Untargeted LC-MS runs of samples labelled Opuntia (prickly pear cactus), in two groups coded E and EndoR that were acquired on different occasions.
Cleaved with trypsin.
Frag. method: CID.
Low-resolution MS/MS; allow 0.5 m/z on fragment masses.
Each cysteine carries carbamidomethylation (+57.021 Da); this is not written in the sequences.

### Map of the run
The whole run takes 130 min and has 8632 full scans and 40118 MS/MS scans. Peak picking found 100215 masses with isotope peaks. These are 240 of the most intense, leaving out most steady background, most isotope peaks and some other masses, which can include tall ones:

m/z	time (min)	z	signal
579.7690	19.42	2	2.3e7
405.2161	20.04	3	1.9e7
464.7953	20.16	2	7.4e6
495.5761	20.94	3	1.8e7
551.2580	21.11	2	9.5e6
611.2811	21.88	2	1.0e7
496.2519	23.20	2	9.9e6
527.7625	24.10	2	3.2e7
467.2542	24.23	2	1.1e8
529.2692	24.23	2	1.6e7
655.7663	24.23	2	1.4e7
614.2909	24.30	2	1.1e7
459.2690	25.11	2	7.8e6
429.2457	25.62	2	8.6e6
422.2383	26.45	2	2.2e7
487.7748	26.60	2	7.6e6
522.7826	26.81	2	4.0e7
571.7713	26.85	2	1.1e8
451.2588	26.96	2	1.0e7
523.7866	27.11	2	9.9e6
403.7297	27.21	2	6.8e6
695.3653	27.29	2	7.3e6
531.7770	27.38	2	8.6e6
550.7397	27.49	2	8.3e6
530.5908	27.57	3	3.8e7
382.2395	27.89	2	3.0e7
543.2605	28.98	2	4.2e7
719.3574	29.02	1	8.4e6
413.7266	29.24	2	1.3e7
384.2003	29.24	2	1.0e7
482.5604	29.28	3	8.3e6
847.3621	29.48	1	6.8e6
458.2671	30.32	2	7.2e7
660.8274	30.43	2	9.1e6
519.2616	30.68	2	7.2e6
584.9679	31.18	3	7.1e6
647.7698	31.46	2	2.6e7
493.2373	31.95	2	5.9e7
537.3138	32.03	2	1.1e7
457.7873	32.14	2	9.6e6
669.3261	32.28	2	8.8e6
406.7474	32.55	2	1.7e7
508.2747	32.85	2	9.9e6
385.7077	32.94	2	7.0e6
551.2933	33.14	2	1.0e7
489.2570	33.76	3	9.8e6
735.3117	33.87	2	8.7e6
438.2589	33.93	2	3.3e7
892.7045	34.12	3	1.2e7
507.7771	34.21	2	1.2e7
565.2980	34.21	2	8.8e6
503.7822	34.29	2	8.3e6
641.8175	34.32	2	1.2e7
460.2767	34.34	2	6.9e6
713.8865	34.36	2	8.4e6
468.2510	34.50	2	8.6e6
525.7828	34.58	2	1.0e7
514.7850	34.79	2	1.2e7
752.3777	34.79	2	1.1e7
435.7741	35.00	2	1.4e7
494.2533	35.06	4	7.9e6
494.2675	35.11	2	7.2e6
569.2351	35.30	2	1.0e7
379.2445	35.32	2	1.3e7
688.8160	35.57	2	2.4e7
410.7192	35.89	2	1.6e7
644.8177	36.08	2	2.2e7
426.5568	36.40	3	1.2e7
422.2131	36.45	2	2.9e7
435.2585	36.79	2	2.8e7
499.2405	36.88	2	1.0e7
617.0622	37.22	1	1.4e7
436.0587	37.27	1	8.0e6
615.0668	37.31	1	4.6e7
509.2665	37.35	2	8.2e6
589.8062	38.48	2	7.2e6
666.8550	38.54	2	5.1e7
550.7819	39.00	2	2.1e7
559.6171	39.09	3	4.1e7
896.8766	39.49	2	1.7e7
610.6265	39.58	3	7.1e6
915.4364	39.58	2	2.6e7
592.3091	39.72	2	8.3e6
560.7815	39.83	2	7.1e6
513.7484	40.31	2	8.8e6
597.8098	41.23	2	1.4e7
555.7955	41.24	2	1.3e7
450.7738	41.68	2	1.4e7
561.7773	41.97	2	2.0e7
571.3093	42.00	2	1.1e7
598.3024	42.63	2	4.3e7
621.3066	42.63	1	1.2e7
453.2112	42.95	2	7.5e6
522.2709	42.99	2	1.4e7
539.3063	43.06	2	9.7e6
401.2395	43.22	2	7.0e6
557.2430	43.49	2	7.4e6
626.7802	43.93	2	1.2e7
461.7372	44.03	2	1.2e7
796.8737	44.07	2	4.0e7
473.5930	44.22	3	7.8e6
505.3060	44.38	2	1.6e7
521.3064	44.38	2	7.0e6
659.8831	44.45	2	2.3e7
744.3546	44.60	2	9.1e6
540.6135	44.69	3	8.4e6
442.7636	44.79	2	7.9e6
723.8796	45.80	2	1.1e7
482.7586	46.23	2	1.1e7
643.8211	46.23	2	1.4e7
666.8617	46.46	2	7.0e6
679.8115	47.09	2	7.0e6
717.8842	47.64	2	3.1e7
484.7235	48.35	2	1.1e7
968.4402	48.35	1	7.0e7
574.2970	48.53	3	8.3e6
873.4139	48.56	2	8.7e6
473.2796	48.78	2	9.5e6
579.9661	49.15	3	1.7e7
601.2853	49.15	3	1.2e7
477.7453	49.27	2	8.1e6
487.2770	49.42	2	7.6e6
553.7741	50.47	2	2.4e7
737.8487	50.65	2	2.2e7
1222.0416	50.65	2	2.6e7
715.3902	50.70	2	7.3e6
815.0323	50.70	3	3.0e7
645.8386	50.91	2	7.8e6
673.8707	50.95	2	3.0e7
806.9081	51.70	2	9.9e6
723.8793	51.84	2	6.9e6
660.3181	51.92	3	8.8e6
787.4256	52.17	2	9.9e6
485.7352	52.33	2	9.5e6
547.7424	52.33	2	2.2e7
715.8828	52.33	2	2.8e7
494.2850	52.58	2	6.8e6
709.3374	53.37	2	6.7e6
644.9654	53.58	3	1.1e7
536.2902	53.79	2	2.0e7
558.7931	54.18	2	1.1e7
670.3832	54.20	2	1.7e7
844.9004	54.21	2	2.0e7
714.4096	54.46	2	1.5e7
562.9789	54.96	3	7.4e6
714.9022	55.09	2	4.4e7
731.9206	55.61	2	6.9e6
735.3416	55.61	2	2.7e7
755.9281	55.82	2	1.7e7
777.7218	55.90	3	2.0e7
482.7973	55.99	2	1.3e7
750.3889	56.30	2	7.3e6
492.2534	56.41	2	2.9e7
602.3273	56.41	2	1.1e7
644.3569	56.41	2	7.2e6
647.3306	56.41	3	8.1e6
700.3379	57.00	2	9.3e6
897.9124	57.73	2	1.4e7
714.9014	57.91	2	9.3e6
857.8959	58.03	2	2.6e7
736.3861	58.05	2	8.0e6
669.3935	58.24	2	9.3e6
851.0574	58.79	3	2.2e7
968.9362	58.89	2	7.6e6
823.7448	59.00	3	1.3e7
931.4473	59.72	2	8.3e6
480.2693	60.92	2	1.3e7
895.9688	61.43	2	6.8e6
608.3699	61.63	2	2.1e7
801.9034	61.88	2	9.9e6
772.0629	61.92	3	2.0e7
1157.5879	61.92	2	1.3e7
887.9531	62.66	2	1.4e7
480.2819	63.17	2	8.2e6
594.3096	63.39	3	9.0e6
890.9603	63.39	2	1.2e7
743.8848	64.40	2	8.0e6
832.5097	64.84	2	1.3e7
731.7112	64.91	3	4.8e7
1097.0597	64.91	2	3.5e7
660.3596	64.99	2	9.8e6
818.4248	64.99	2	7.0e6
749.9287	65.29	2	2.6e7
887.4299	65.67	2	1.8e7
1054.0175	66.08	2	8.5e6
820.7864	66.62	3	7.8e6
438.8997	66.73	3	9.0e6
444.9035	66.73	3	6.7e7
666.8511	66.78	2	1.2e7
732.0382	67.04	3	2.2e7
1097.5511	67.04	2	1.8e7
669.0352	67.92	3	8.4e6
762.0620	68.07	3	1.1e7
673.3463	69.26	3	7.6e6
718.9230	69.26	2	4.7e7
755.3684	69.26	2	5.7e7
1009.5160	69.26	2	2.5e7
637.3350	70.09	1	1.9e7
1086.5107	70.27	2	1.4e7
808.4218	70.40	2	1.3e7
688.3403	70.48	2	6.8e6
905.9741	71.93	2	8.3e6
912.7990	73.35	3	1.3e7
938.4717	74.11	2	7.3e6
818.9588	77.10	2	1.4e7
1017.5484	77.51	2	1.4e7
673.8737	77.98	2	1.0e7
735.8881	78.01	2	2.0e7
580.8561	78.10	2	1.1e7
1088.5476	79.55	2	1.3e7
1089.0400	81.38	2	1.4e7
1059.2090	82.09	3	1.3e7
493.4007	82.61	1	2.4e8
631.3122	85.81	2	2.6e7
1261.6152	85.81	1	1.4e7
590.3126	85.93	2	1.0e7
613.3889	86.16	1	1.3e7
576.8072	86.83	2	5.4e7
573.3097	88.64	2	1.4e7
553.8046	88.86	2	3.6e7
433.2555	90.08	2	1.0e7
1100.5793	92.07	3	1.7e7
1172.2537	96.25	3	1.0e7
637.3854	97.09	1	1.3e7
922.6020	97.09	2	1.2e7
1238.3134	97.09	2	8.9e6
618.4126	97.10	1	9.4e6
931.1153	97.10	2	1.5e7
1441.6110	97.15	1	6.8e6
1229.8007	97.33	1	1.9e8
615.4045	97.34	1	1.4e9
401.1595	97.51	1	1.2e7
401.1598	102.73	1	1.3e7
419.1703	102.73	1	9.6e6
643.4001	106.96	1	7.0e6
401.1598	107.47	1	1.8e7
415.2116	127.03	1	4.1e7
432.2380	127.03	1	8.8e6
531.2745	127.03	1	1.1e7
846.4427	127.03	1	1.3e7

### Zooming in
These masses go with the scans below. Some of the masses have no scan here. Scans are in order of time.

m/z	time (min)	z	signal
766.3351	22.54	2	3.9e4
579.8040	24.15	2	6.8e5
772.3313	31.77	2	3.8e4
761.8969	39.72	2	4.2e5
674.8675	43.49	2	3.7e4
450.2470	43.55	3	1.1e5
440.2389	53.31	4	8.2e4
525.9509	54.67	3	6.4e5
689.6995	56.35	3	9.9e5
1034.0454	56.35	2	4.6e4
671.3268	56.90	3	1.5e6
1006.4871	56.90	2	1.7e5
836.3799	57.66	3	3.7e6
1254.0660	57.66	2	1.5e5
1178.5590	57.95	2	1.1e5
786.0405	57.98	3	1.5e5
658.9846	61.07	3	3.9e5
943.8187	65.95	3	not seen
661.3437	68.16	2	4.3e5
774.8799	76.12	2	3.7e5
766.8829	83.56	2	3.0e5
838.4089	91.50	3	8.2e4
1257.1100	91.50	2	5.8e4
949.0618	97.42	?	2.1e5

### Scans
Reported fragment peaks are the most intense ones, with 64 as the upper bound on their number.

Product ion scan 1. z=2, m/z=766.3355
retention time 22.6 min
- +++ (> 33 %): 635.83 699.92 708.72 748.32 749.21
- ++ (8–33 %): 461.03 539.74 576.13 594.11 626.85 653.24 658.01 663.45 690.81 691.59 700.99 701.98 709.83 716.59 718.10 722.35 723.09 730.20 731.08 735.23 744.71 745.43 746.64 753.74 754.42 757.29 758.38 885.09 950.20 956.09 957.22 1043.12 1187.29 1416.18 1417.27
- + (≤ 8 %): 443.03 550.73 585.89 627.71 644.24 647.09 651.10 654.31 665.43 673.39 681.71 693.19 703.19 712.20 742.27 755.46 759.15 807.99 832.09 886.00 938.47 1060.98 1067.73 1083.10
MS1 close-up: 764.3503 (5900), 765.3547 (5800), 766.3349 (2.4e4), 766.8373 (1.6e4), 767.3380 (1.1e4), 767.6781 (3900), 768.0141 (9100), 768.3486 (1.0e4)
Best match: TEGPNSNNAASGSTQP (confidence 99%)
Assigned peaks:
576.13: y6
647.09: y7
718.10: y8
832.09: y9
585.89: b6
699.92: b7
885.09: b9
956.09: b10
1043.12: b11
1187.29: b13
1416.18: b15
1083.10: b12-NH3
757.29: precursor-H2O++
886.00: b9 iso1

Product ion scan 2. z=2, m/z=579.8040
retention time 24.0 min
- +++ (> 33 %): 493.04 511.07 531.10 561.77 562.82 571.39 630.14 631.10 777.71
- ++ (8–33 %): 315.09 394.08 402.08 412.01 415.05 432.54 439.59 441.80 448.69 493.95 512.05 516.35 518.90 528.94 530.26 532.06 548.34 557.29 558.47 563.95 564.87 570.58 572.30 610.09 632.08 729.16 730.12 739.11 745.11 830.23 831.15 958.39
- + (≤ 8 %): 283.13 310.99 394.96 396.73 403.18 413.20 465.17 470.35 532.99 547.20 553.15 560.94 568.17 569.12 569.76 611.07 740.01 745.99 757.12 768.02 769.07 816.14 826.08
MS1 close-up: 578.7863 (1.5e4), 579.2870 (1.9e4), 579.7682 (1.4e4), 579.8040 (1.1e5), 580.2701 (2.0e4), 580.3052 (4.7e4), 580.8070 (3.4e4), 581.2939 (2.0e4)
Best match: EAGATVVESPAK (confidence 99%)
Assigned peaks:
315.09: y3
402.08: y4
531.10: y5
630.14: y6
729.16: y7
830.23: y8
958.39: y10
528.94: b6
757.12: b8
310.99: b4-H2O
412.01: b5-H2O
511.07: b6-H2O
610.09: b7-H2O
739.11: b8-H2O
570.58: precursor-H2O++
403.18: y4 iso1
413.20: b5-H2O iso1
512.05: b6-H2O iso1
532.06: y5 iso1
611.07: b7-H2O iso1
631.10: y6 iso1
740.01: b8-H2O iso1
831.15: y8 iso1

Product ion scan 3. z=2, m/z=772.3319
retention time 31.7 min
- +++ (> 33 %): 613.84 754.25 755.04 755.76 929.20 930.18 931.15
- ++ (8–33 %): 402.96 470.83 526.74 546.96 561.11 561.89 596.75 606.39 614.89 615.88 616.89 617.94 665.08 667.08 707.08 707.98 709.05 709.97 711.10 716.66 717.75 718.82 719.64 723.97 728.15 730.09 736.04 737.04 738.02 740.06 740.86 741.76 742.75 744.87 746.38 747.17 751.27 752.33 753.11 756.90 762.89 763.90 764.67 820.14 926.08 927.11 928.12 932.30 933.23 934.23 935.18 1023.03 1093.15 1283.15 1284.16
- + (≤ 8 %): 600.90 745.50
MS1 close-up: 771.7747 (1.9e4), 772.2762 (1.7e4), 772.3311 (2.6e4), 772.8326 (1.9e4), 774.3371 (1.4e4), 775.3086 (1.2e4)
Best match: LM[+15.9949]CTSDICTAAER (confidence 70%) or none of these (confidence 30%)
Assigned peaks: no ion series assigned

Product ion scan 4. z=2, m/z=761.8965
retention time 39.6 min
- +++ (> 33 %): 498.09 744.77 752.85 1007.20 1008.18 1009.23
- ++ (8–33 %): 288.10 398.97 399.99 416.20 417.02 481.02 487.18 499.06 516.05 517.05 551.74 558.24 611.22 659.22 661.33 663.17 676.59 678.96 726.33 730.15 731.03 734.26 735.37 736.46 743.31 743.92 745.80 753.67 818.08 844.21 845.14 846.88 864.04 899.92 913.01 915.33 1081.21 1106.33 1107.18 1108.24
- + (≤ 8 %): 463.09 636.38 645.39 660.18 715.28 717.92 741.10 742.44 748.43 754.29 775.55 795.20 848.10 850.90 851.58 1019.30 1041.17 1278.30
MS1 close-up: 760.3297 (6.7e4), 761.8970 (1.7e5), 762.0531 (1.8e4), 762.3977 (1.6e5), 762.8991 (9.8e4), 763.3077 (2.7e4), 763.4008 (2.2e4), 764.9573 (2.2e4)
Best match: SNNTVYNATAAGIVK (confidence 99%)
Assigned peaks:
416.20: y4
487.18: y5
558.24: y6
659.22: y7
730.15: y8
844.21: y9
1007.20: y10
1106.33: y11
661.33: y13++
516.05: b5
678.96: b6
864.04: b8
498.09: b5-H2O
1019.30: b10-NH3
398.97: b4-H2O or y4-NH3
752.85: precursor-H2O++
517.05: b5 iso1
660.18: y7 iso1

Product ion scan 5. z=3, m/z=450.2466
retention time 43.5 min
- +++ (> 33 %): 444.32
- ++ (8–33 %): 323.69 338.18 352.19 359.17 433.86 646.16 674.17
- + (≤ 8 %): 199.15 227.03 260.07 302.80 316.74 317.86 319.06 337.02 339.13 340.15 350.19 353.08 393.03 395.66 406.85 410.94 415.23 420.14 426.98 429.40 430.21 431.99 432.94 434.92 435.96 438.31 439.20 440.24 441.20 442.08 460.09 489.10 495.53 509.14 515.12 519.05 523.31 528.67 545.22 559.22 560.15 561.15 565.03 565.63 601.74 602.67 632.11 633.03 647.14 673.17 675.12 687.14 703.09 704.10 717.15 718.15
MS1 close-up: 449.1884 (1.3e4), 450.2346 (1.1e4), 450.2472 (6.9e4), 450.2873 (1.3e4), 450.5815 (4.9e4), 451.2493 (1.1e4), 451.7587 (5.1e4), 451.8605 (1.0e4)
Best match: YHAFLASEAVIK (confidence 99%)
Assigned peaks:
430.21: y4
559.22: y5
646.16: y6
323.69: y6++
717.15: y7
632.11: b5
703.09: b6
352.19: b6++
495.53: b9++
545.22: b10++
601.74: b11++
359.17: y3 or y7++
444.32: precursor-H2O+++
633.03: b5 iso1
647.14: y6 iso1
704.10: b6 iso1
718.15: y7 iso1

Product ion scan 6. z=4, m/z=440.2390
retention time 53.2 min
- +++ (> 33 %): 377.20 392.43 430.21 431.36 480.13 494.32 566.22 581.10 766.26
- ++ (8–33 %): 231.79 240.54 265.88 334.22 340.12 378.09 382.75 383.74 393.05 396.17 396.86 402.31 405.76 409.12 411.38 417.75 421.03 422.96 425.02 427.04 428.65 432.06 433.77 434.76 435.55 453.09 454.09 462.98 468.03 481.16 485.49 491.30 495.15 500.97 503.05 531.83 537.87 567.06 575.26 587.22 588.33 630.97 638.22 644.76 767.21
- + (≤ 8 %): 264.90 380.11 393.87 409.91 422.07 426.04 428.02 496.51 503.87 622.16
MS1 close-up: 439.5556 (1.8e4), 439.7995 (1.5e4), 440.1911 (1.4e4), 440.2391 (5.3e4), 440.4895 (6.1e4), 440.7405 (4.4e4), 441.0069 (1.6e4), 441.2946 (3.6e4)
Best match: QEVLLGHLDWSPVHK (confidence 99%)
Assigned peaks:
480.13: y4
377.20: y6++
434.76: y7++
491.30: y8++
588.33: y10++
644.76: y11++
430.21: y11+++
500.97: y13+++
340.12: b3-NH3
380.11: b7-H2O++
494.32: b9-H2O++
481.16: y4 iso1

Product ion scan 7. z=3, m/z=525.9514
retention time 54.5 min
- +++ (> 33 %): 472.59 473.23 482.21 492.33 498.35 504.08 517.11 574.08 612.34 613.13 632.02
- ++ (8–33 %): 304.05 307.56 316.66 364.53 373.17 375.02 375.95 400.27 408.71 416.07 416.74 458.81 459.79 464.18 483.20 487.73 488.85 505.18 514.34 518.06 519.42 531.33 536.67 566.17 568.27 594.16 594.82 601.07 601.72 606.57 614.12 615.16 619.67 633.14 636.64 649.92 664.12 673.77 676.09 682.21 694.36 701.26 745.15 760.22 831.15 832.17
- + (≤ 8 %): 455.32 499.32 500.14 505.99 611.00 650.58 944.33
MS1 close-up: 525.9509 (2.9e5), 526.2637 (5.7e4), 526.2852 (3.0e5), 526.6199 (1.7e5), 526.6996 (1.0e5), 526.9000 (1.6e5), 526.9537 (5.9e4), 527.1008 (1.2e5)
Best match: KEELIFALQEAER (confidence 99%)
Assigned peaks:
304.05: y2
375.02: y3
504.08: y4
632.02: y5
316.66: y5++
745.15: y6
373.17: y6++
408.71: y7++
482.21: y8++
500.14: b4
760.22: b6
416.07: b7++
944.33: b8
472.59: b8++
536.67: b9++
601.07: b10++
636.64: b11++
701.26: b12++
650.58: y11-H2O++
633.14: y5 iso1

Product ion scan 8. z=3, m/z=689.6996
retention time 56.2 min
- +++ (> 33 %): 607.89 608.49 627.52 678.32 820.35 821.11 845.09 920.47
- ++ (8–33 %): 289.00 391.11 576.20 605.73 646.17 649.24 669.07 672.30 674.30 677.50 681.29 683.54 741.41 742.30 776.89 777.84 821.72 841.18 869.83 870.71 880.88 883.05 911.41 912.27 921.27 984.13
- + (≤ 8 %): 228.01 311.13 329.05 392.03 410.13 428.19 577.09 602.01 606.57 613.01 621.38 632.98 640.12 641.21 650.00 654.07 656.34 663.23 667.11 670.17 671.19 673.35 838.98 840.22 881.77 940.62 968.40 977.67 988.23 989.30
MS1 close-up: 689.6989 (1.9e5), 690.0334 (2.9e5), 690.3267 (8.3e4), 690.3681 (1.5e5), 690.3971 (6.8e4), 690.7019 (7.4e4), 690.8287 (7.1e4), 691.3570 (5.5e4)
Best match: LNTVSAIASGTVLGIHEDNR (confidence 99%)
Assigned peaks:
289.00: y2
649.24: y12++
741.41: y14++
776.89: y15++
820.35: y16++
869.83: y17++
920.47: y18++
977.67: y19++
228.01: b2
329.05: b3
428.19: b4
311.13: b3-H2O
681.29: b7-H2O
880.88: b18-H2O++
605.73: y11++ or b13-H2O++

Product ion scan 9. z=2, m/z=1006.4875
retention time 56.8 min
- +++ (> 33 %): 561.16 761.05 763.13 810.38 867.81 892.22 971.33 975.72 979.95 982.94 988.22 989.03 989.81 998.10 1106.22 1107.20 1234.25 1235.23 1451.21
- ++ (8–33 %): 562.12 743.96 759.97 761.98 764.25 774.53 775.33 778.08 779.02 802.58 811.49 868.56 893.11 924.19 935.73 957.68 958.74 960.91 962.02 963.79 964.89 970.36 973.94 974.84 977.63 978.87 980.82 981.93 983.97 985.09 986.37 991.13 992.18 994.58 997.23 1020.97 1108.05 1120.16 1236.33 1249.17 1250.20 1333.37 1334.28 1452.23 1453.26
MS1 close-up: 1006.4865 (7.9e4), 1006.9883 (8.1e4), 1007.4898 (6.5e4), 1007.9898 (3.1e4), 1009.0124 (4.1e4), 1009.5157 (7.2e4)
Best match: NYDATNVKDVESDMGILK (confidence 99%)
Assigned peaks:
561.16: y5
763.13: y7
892.22: y8
991.13: y9
1106.22: y10
1234.25: y11
1333.37: y12
810.38: y15++
867.81: y16++
778.08: b7
1120.16: b10
1249.17: b11
1451.21: b13
759.97: b7-H2O
761.05: b7-NH3
997.23: precursor-H2O++
562.12: y5 iso1
761.98: b7-NH3 iso1
764.25: y7 iso1
893.11: y8 iso1
992.18: y9 iso1
1107.20: y10 iso1
1235.23: y11 iso1
1250.20: b11 iso1
1334.28: y12 iso1
1452.23: b13 iso1

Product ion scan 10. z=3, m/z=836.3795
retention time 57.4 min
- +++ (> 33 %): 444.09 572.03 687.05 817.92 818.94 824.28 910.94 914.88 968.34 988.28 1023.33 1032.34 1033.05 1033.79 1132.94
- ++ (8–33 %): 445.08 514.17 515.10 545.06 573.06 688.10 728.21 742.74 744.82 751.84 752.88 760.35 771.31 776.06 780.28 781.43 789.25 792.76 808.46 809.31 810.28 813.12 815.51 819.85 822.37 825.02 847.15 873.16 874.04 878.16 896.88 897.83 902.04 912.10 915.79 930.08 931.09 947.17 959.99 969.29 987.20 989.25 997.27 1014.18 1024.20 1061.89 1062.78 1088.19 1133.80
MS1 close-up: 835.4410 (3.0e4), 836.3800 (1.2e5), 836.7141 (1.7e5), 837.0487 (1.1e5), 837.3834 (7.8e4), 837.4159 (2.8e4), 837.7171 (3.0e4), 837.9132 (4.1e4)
Best match: EIAAFFGQTSHETTGGWDGAPDGR (confidence 99%)
Assigned peaks:
444.09: y4
515.10: y5
572.03: y6
687.05: y7
873.16: y8
930.08: y9
987.20: y10
1088.19: y11
728.21: y14++
822.37: y16++
914.88: y18++
988.28: y19++
1061.89: y20++
1132.94: y22++
789.25: b15++
817.92: b16++
910.94: b17++
968.34: b18++
1032.34: b20++
514.17: b5-H2O
751.84: b14-H2O++
445.08: y4 iso1
573.06: y6 iso1
688.10: y7 iso1
874.04: y8 iso1

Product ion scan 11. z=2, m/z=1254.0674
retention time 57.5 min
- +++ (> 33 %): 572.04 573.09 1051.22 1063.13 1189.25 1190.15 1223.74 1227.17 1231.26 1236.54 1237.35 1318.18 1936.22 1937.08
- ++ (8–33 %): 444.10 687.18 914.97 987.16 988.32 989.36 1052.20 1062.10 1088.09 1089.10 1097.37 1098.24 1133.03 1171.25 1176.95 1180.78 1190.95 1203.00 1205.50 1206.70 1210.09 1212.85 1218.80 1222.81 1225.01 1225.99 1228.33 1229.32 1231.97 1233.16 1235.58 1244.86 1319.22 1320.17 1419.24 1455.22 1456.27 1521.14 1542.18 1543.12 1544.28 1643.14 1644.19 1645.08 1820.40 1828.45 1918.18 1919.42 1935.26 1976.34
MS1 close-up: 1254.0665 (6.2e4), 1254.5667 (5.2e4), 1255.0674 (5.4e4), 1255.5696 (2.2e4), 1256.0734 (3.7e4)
Same neutral mass as scan 10, in a different charge state and at about the same time. Recurring here: that scan's y4, y6, y7, y10, y11, y18++, y19++ and y22++.
Best match: EIAAFFGQTSHETTGGWDGAPDGR (confidence 99%)
Assigned peaks:
444.10: y4
572.04: y6
687.18: y7
987.16: y10
1088.09: y11
1318.18: y13
1455.22: y14
1542.18: y15
1828.45: y18
914.97: y18++
988.32: y19++
1097.37: y21++
1133.03: y22++
1419.24: b13
1820.40: b17
1171.25: b11-H2O or y12-H2O
1189.25: y12 or b11
1244.86: precursor-H2O++
573.09: y6 iso1
1319.22: y13 iso1
1456.27: y14 iso1

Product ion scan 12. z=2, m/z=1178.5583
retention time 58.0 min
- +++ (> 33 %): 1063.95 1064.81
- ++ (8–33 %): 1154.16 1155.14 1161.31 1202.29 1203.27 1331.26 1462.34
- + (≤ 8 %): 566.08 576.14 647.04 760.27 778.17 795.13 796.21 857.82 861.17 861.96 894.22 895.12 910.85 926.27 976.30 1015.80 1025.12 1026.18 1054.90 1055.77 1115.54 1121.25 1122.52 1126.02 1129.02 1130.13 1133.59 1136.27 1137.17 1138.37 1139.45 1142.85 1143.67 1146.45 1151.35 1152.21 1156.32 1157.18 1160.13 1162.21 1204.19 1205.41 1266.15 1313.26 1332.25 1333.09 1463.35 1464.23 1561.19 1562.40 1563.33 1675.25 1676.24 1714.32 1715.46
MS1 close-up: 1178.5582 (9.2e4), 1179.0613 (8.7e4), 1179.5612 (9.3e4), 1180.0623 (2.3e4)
Best match: NDPPSGNIVMEPEDTLAGGSISR (confidence 99%)
Assigned peaks:
576.14: y6
647.04: y7
861.17: y9
976.30: y10
1202.29: y12
1331.26: y13
1462.34: y14
1063.95: y21++
1121.25: y22++
795.13: b8
894.22: b9
1025.12: b10
1154.16: b11
778.17: b8-NH3
1136.27: b11-H2O
1137.17: b11-NH3
796.21: b8 iso1
895.12: b9 iso1
1026.18: b10 iso1
1138.37: b11-NH3 iso1
1155.14: b11 iso1
1203.27: y12 iso1
1332.25: y13 iso1
1463.35: y14 iso1

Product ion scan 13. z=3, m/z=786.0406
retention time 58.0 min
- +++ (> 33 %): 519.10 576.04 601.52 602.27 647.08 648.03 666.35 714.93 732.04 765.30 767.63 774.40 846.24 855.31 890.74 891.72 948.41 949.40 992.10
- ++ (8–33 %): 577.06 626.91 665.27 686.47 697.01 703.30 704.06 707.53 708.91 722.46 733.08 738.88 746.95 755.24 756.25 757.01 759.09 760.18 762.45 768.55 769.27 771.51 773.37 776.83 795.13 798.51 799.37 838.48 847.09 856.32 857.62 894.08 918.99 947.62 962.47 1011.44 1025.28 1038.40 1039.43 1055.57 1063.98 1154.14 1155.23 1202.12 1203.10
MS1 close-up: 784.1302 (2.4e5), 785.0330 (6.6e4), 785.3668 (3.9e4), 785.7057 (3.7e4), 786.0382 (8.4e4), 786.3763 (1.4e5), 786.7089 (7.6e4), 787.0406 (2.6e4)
Same neutral mass as scan 12, at another charge and at about the same time. Recurring here: that scan's b8, b10, b11, y6, y7 and y21++.
Best match: NDPPSGNIVMEPEDTLAGGSISR (confidence 90%)
Assigned peaks:
519.10: y5
576.04: y6
647.08: y7
760.18: y8
601.52: y12++
666.35: y13++
732.04: y14++
1063.98: y21++
795.13: b8
1025.28: b10
1154.14: b11
855.31: b16++
890.74: b17++
577.06: y6 iso1
648.03: y7 iso1

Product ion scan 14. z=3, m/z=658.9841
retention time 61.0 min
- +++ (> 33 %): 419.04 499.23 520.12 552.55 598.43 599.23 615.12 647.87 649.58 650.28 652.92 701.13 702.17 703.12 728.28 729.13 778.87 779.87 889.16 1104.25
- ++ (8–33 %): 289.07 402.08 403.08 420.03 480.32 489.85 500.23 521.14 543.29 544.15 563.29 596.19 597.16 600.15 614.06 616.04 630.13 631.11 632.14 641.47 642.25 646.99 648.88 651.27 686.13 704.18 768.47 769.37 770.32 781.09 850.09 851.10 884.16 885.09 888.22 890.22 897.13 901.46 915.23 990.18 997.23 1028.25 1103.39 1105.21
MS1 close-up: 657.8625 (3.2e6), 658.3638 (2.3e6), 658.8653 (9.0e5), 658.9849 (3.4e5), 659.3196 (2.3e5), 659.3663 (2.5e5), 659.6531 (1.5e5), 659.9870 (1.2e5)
Best match: HEYLPEDLQAMQTPFR (confidence 99%)
Assigned peaks:
419.04: y3
520.12: y4
850.09: y7
489.85: y8++
543.29: b4
884.16: b7
997.23: b8
499.23: b8++
563.29: b9++
599.23: b10++
728.28: b12++
778.87: b13++
630.13: y5-H2O
402.08: a3
652.92: precursor-H2O+++
420.03: y3 iso1
521.14: y4 iso1
851.10: y7 iso1
885.09: b7 iso1

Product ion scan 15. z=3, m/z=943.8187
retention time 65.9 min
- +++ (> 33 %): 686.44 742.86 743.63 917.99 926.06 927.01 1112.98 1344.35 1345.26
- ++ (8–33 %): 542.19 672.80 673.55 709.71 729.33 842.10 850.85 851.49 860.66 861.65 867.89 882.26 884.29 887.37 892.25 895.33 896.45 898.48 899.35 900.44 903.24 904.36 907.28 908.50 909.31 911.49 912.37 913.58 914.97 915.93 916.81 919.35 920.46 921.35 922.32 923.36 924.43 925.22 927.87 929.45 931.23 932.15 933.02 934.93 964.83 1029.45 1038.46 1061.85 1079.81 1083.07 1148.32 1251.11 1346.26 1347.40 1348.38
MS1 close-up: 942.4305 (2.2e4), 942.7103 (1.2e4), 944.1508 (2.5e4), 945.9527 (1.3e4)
Best match: AGPGAHLSPAEIAAQLPTTNPGAATMLDR isolated at M+1 (confidence 45%) or none of these (confidence 55%)
Assigned peaks:
1344.35: y13
729.33: y14++
1112.98: y22++
686.44: b15++
742.86: b16++
842.10: b18++
1148.32: b25++

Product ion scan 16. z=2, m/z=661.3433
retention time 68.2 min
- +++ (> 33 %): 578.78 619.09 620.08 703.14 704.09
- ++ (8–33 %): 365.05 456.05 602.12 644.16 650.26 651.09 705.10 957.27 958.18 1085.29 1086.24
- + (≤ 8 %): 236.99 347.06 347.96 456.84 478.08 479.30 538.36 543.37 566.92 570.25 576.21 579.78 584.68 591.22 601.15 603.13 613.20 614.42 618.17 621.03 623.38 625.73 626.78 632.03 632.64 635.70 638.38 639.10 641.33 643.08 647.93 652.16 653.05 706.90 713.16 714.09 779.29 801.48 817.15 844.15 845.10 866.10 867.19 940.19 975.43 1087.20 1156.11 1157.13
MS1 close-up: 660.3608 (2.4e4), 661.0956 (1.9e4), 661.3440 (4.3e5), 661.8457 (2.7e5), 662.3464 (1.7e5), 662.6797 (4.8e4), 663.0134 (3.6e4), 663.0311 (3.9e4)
Best match: VLNEYPQIQAF (confidence 99%)
Assigned peaks:
236.99: y2
365.05: y3
478.08: y4
703.14: y6
866.10: y7
456.05: b4
619.09: b5
844.15: b7
957.27: b8
1085.29: b9
347.06: y3-H2O
601.15: b5-H2O
602.12: b5-NH3
940.19: b8-NH3
603.13: b5-NH3 iso1
620.08: b5 iso1
704.09: y6 iso1
845.10: b7 iso1
867.19: y7 iso1
958.18: b8 iso1

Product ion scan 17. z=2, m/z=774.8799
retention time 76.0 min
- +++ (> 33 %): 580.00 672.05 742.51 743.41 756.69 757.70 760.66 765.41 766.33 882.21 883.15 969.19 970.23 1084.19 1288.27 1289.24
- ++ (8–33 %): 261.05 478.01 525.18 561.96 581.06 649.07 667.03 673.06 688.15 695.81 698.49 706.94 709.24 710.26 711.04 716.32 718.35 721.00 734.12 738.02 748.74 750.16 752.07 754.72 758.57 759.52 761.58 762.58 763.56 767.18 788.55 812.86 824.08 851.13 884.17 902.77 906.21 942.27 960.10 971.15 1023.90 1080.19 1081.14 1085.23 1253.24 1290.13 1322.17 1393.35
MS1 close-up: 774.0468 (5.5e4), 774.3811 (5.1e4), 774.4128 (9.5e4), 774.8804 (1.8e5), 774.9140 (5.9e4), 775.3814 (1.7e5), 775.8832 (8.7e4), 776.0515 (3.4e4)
Best match: LM[+15.9949]GFDSPIFNALAH (confidence 99%)
Assigned peaks:
525.18: y5
672.05: y6
882.21: y8
969.19: y9
1084.19: y10
1288.27: y12
718.35: y13++
261.05: b2
580.00: b5
667.03: b6
1393.35: b13
561.96: b5-H2O
649.07: b6-H2O
765.41: precursor-H2O++
581.06: b5 iso1
673.06: y6 iso1
883.15: y8 iso1
970.23: y9 iso1
1085.23: y10 iso1

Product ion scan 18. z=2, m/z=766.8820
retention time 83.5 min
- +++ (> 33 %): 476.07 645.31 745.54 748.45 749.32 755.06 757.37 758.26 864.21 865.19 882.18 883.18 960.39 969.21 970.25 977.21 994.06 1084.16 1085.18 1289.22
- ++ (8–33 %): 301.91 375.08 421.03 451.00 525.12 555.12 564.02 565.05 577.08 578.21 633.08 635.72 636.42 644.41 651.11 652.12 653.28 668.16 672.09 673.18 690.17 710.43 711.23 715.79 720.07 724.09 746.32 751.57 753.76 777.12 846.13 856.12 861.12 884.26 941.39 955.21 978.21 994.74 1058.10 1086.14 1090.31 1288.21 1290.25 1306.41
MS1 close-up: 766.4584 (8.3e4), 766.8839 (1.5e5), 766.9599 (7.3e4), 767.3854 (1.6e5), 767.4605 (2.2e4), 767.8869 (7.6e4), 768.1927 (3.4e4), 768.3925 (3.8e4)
Compared with scan 17, this peptide measures about 16.00 Da lighter. The peaks in common include scan 17's y5, y6, y8, y9 and y10. Moved by the same mass, divided by the ion's charge: scan 17's b5 to 564.02, b6 to 651.11, y13++ to 710.43.
Best match: LMGFDSPIFNALAH (confidence 99%)
Assigned peaks:
525.12: y5
672.09: y6
882.18: y8
969.21: y9
1084.16: y10
710.43: y13++
301.91: b3
564.02: b5
651.11: b6
861.12: b8
1306.41: b12
633.08: b6-H2O
421.03: a4
1288.21: y12 or b12-H2O
565.05: b5 iso1
673.18: y6 iso1
970.25: y9 iso1
1085.18: y10 iso1

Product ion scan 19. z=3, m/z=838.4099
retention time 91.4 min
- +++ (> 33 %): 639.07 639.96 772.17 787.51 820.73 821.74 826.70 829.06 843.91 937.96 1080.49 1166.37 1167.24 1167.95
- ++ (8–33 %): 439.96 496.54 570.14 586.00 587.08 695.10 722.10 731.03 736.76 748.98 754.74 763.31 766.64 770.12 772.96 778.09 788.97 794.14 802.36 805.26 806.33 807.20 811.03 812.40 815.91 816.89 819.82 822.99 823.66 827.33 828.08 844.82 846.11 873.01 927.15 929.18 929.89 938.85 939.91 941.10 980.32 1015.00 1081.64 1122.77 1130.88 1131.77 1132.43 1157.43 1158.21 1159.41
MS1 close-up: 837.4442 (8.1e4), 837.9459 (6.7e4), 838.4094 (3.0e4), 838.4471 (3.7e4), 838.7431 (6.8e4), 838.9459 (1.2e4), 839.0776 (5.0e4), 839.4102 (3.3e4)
Best match: IEHTDVPLSFYTGILGMPGMTAY (confidence 99%)
Assigned peaks:
639.07: y6
827.33: y8
731.03: b13++
787.51: b14++
843.91: b15++
937.96: b17++
1015.00: b19++
1080.49: b20++
1166.37: b22++

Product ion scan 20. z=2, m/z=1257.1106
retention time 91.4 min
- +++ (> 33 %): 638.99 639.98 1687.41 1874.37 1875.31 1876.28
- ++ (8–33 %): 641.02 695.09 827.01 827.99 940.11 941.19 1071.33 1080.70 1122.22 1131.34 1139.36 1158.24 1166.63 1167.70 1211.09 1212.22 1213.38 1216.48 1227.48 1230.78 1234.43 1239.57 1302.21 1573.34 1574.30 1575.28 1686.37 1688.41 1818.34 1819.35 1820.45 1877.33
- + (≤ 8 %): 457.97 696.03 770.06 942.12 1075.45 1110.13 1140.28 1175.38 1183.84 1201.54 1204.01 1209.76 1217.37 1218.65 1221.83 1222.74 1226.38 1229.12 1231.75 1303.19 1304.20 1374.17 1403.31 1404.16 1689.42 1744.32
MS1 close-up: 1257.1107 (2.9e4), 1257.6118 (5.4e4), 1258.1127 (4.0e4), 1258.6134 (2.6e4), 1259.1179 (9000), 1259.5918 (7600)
The same neutral mass as scan 19, at another charge and at about the same time. Shared peaks include scan 19's b22++, y6 and y8.
Best match: IEHTDVPLSFYTGILGMPGMTAY (confidence 99%)
Assigned peaks:
638.99: y6
770.06: y7
827.01: y8
940.11: y9
1110.13: y11
1211.09: y12
695.09: b6
1139.36: b10
1302.21: b11
1403.31: b12
1573.34: b14
1166.63: b22++
639.98: y6 iso1
696.03: b6 iso1
941.19: y9 iso1
1140.28: b10 iso1
1212.22: y12 iso1
1303.19: b11 iso1

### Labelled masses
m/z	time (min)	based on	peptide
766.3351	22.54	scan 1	TEGPNSNNAASGSTQP
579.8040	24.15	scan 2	EAGATVVESPAK
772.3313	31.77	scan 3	LM[+15.9949]CTSDICTAAER (uncertain)
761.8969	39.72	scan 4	SNNTVYNATAAGIVK
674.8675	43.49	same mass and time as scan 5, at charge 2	YHAFLASEAVIK
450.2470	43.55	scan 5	YHAFLASEAVIK
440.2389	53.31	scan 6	QEVLLGHLDWSPVHK
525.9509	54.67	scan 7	KEELIFALQEAER
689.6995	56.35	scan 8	LNTVSAIASGTVLGIHEDNR
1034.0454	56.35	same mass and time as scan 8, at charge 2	LNTVSAIASGTVLGIHEDNR
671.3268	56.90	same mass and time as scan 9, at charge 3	NYDATNVKDVESDMGILK
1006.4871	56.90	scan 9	NYDATNVKDVESDMGILK
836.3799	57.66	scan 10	EIAAFFGQTSHETTGGWDGAPDGR
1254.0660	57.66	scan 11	EIAAFFGQTSHETTGGWDGAPDGR
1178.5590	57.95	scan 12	NDPPSGNIVMEPEDTLAGGSISR
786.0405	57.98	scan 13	NDPPSGNIVMEPEDTLAGGSISR
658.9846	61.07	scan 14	HEYLPEDLQAMQTPFR
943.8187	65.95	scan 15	AGPGAHLSPAEIAAQLPTTNPGAATMLDR isolated at M+1 (only a guess)
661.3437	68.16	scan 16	VLNEYPQIQAF
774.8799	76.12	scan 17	LM[+15.9949]GFDSPIFNALAH
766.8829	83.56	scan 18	LMGFDSPIFNALAH
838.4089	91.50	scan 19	IEHTDVPLSFYTGILGMPGMTAY
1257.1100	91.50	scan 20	IEHTDVPLSFYTGILGMPGMTAY
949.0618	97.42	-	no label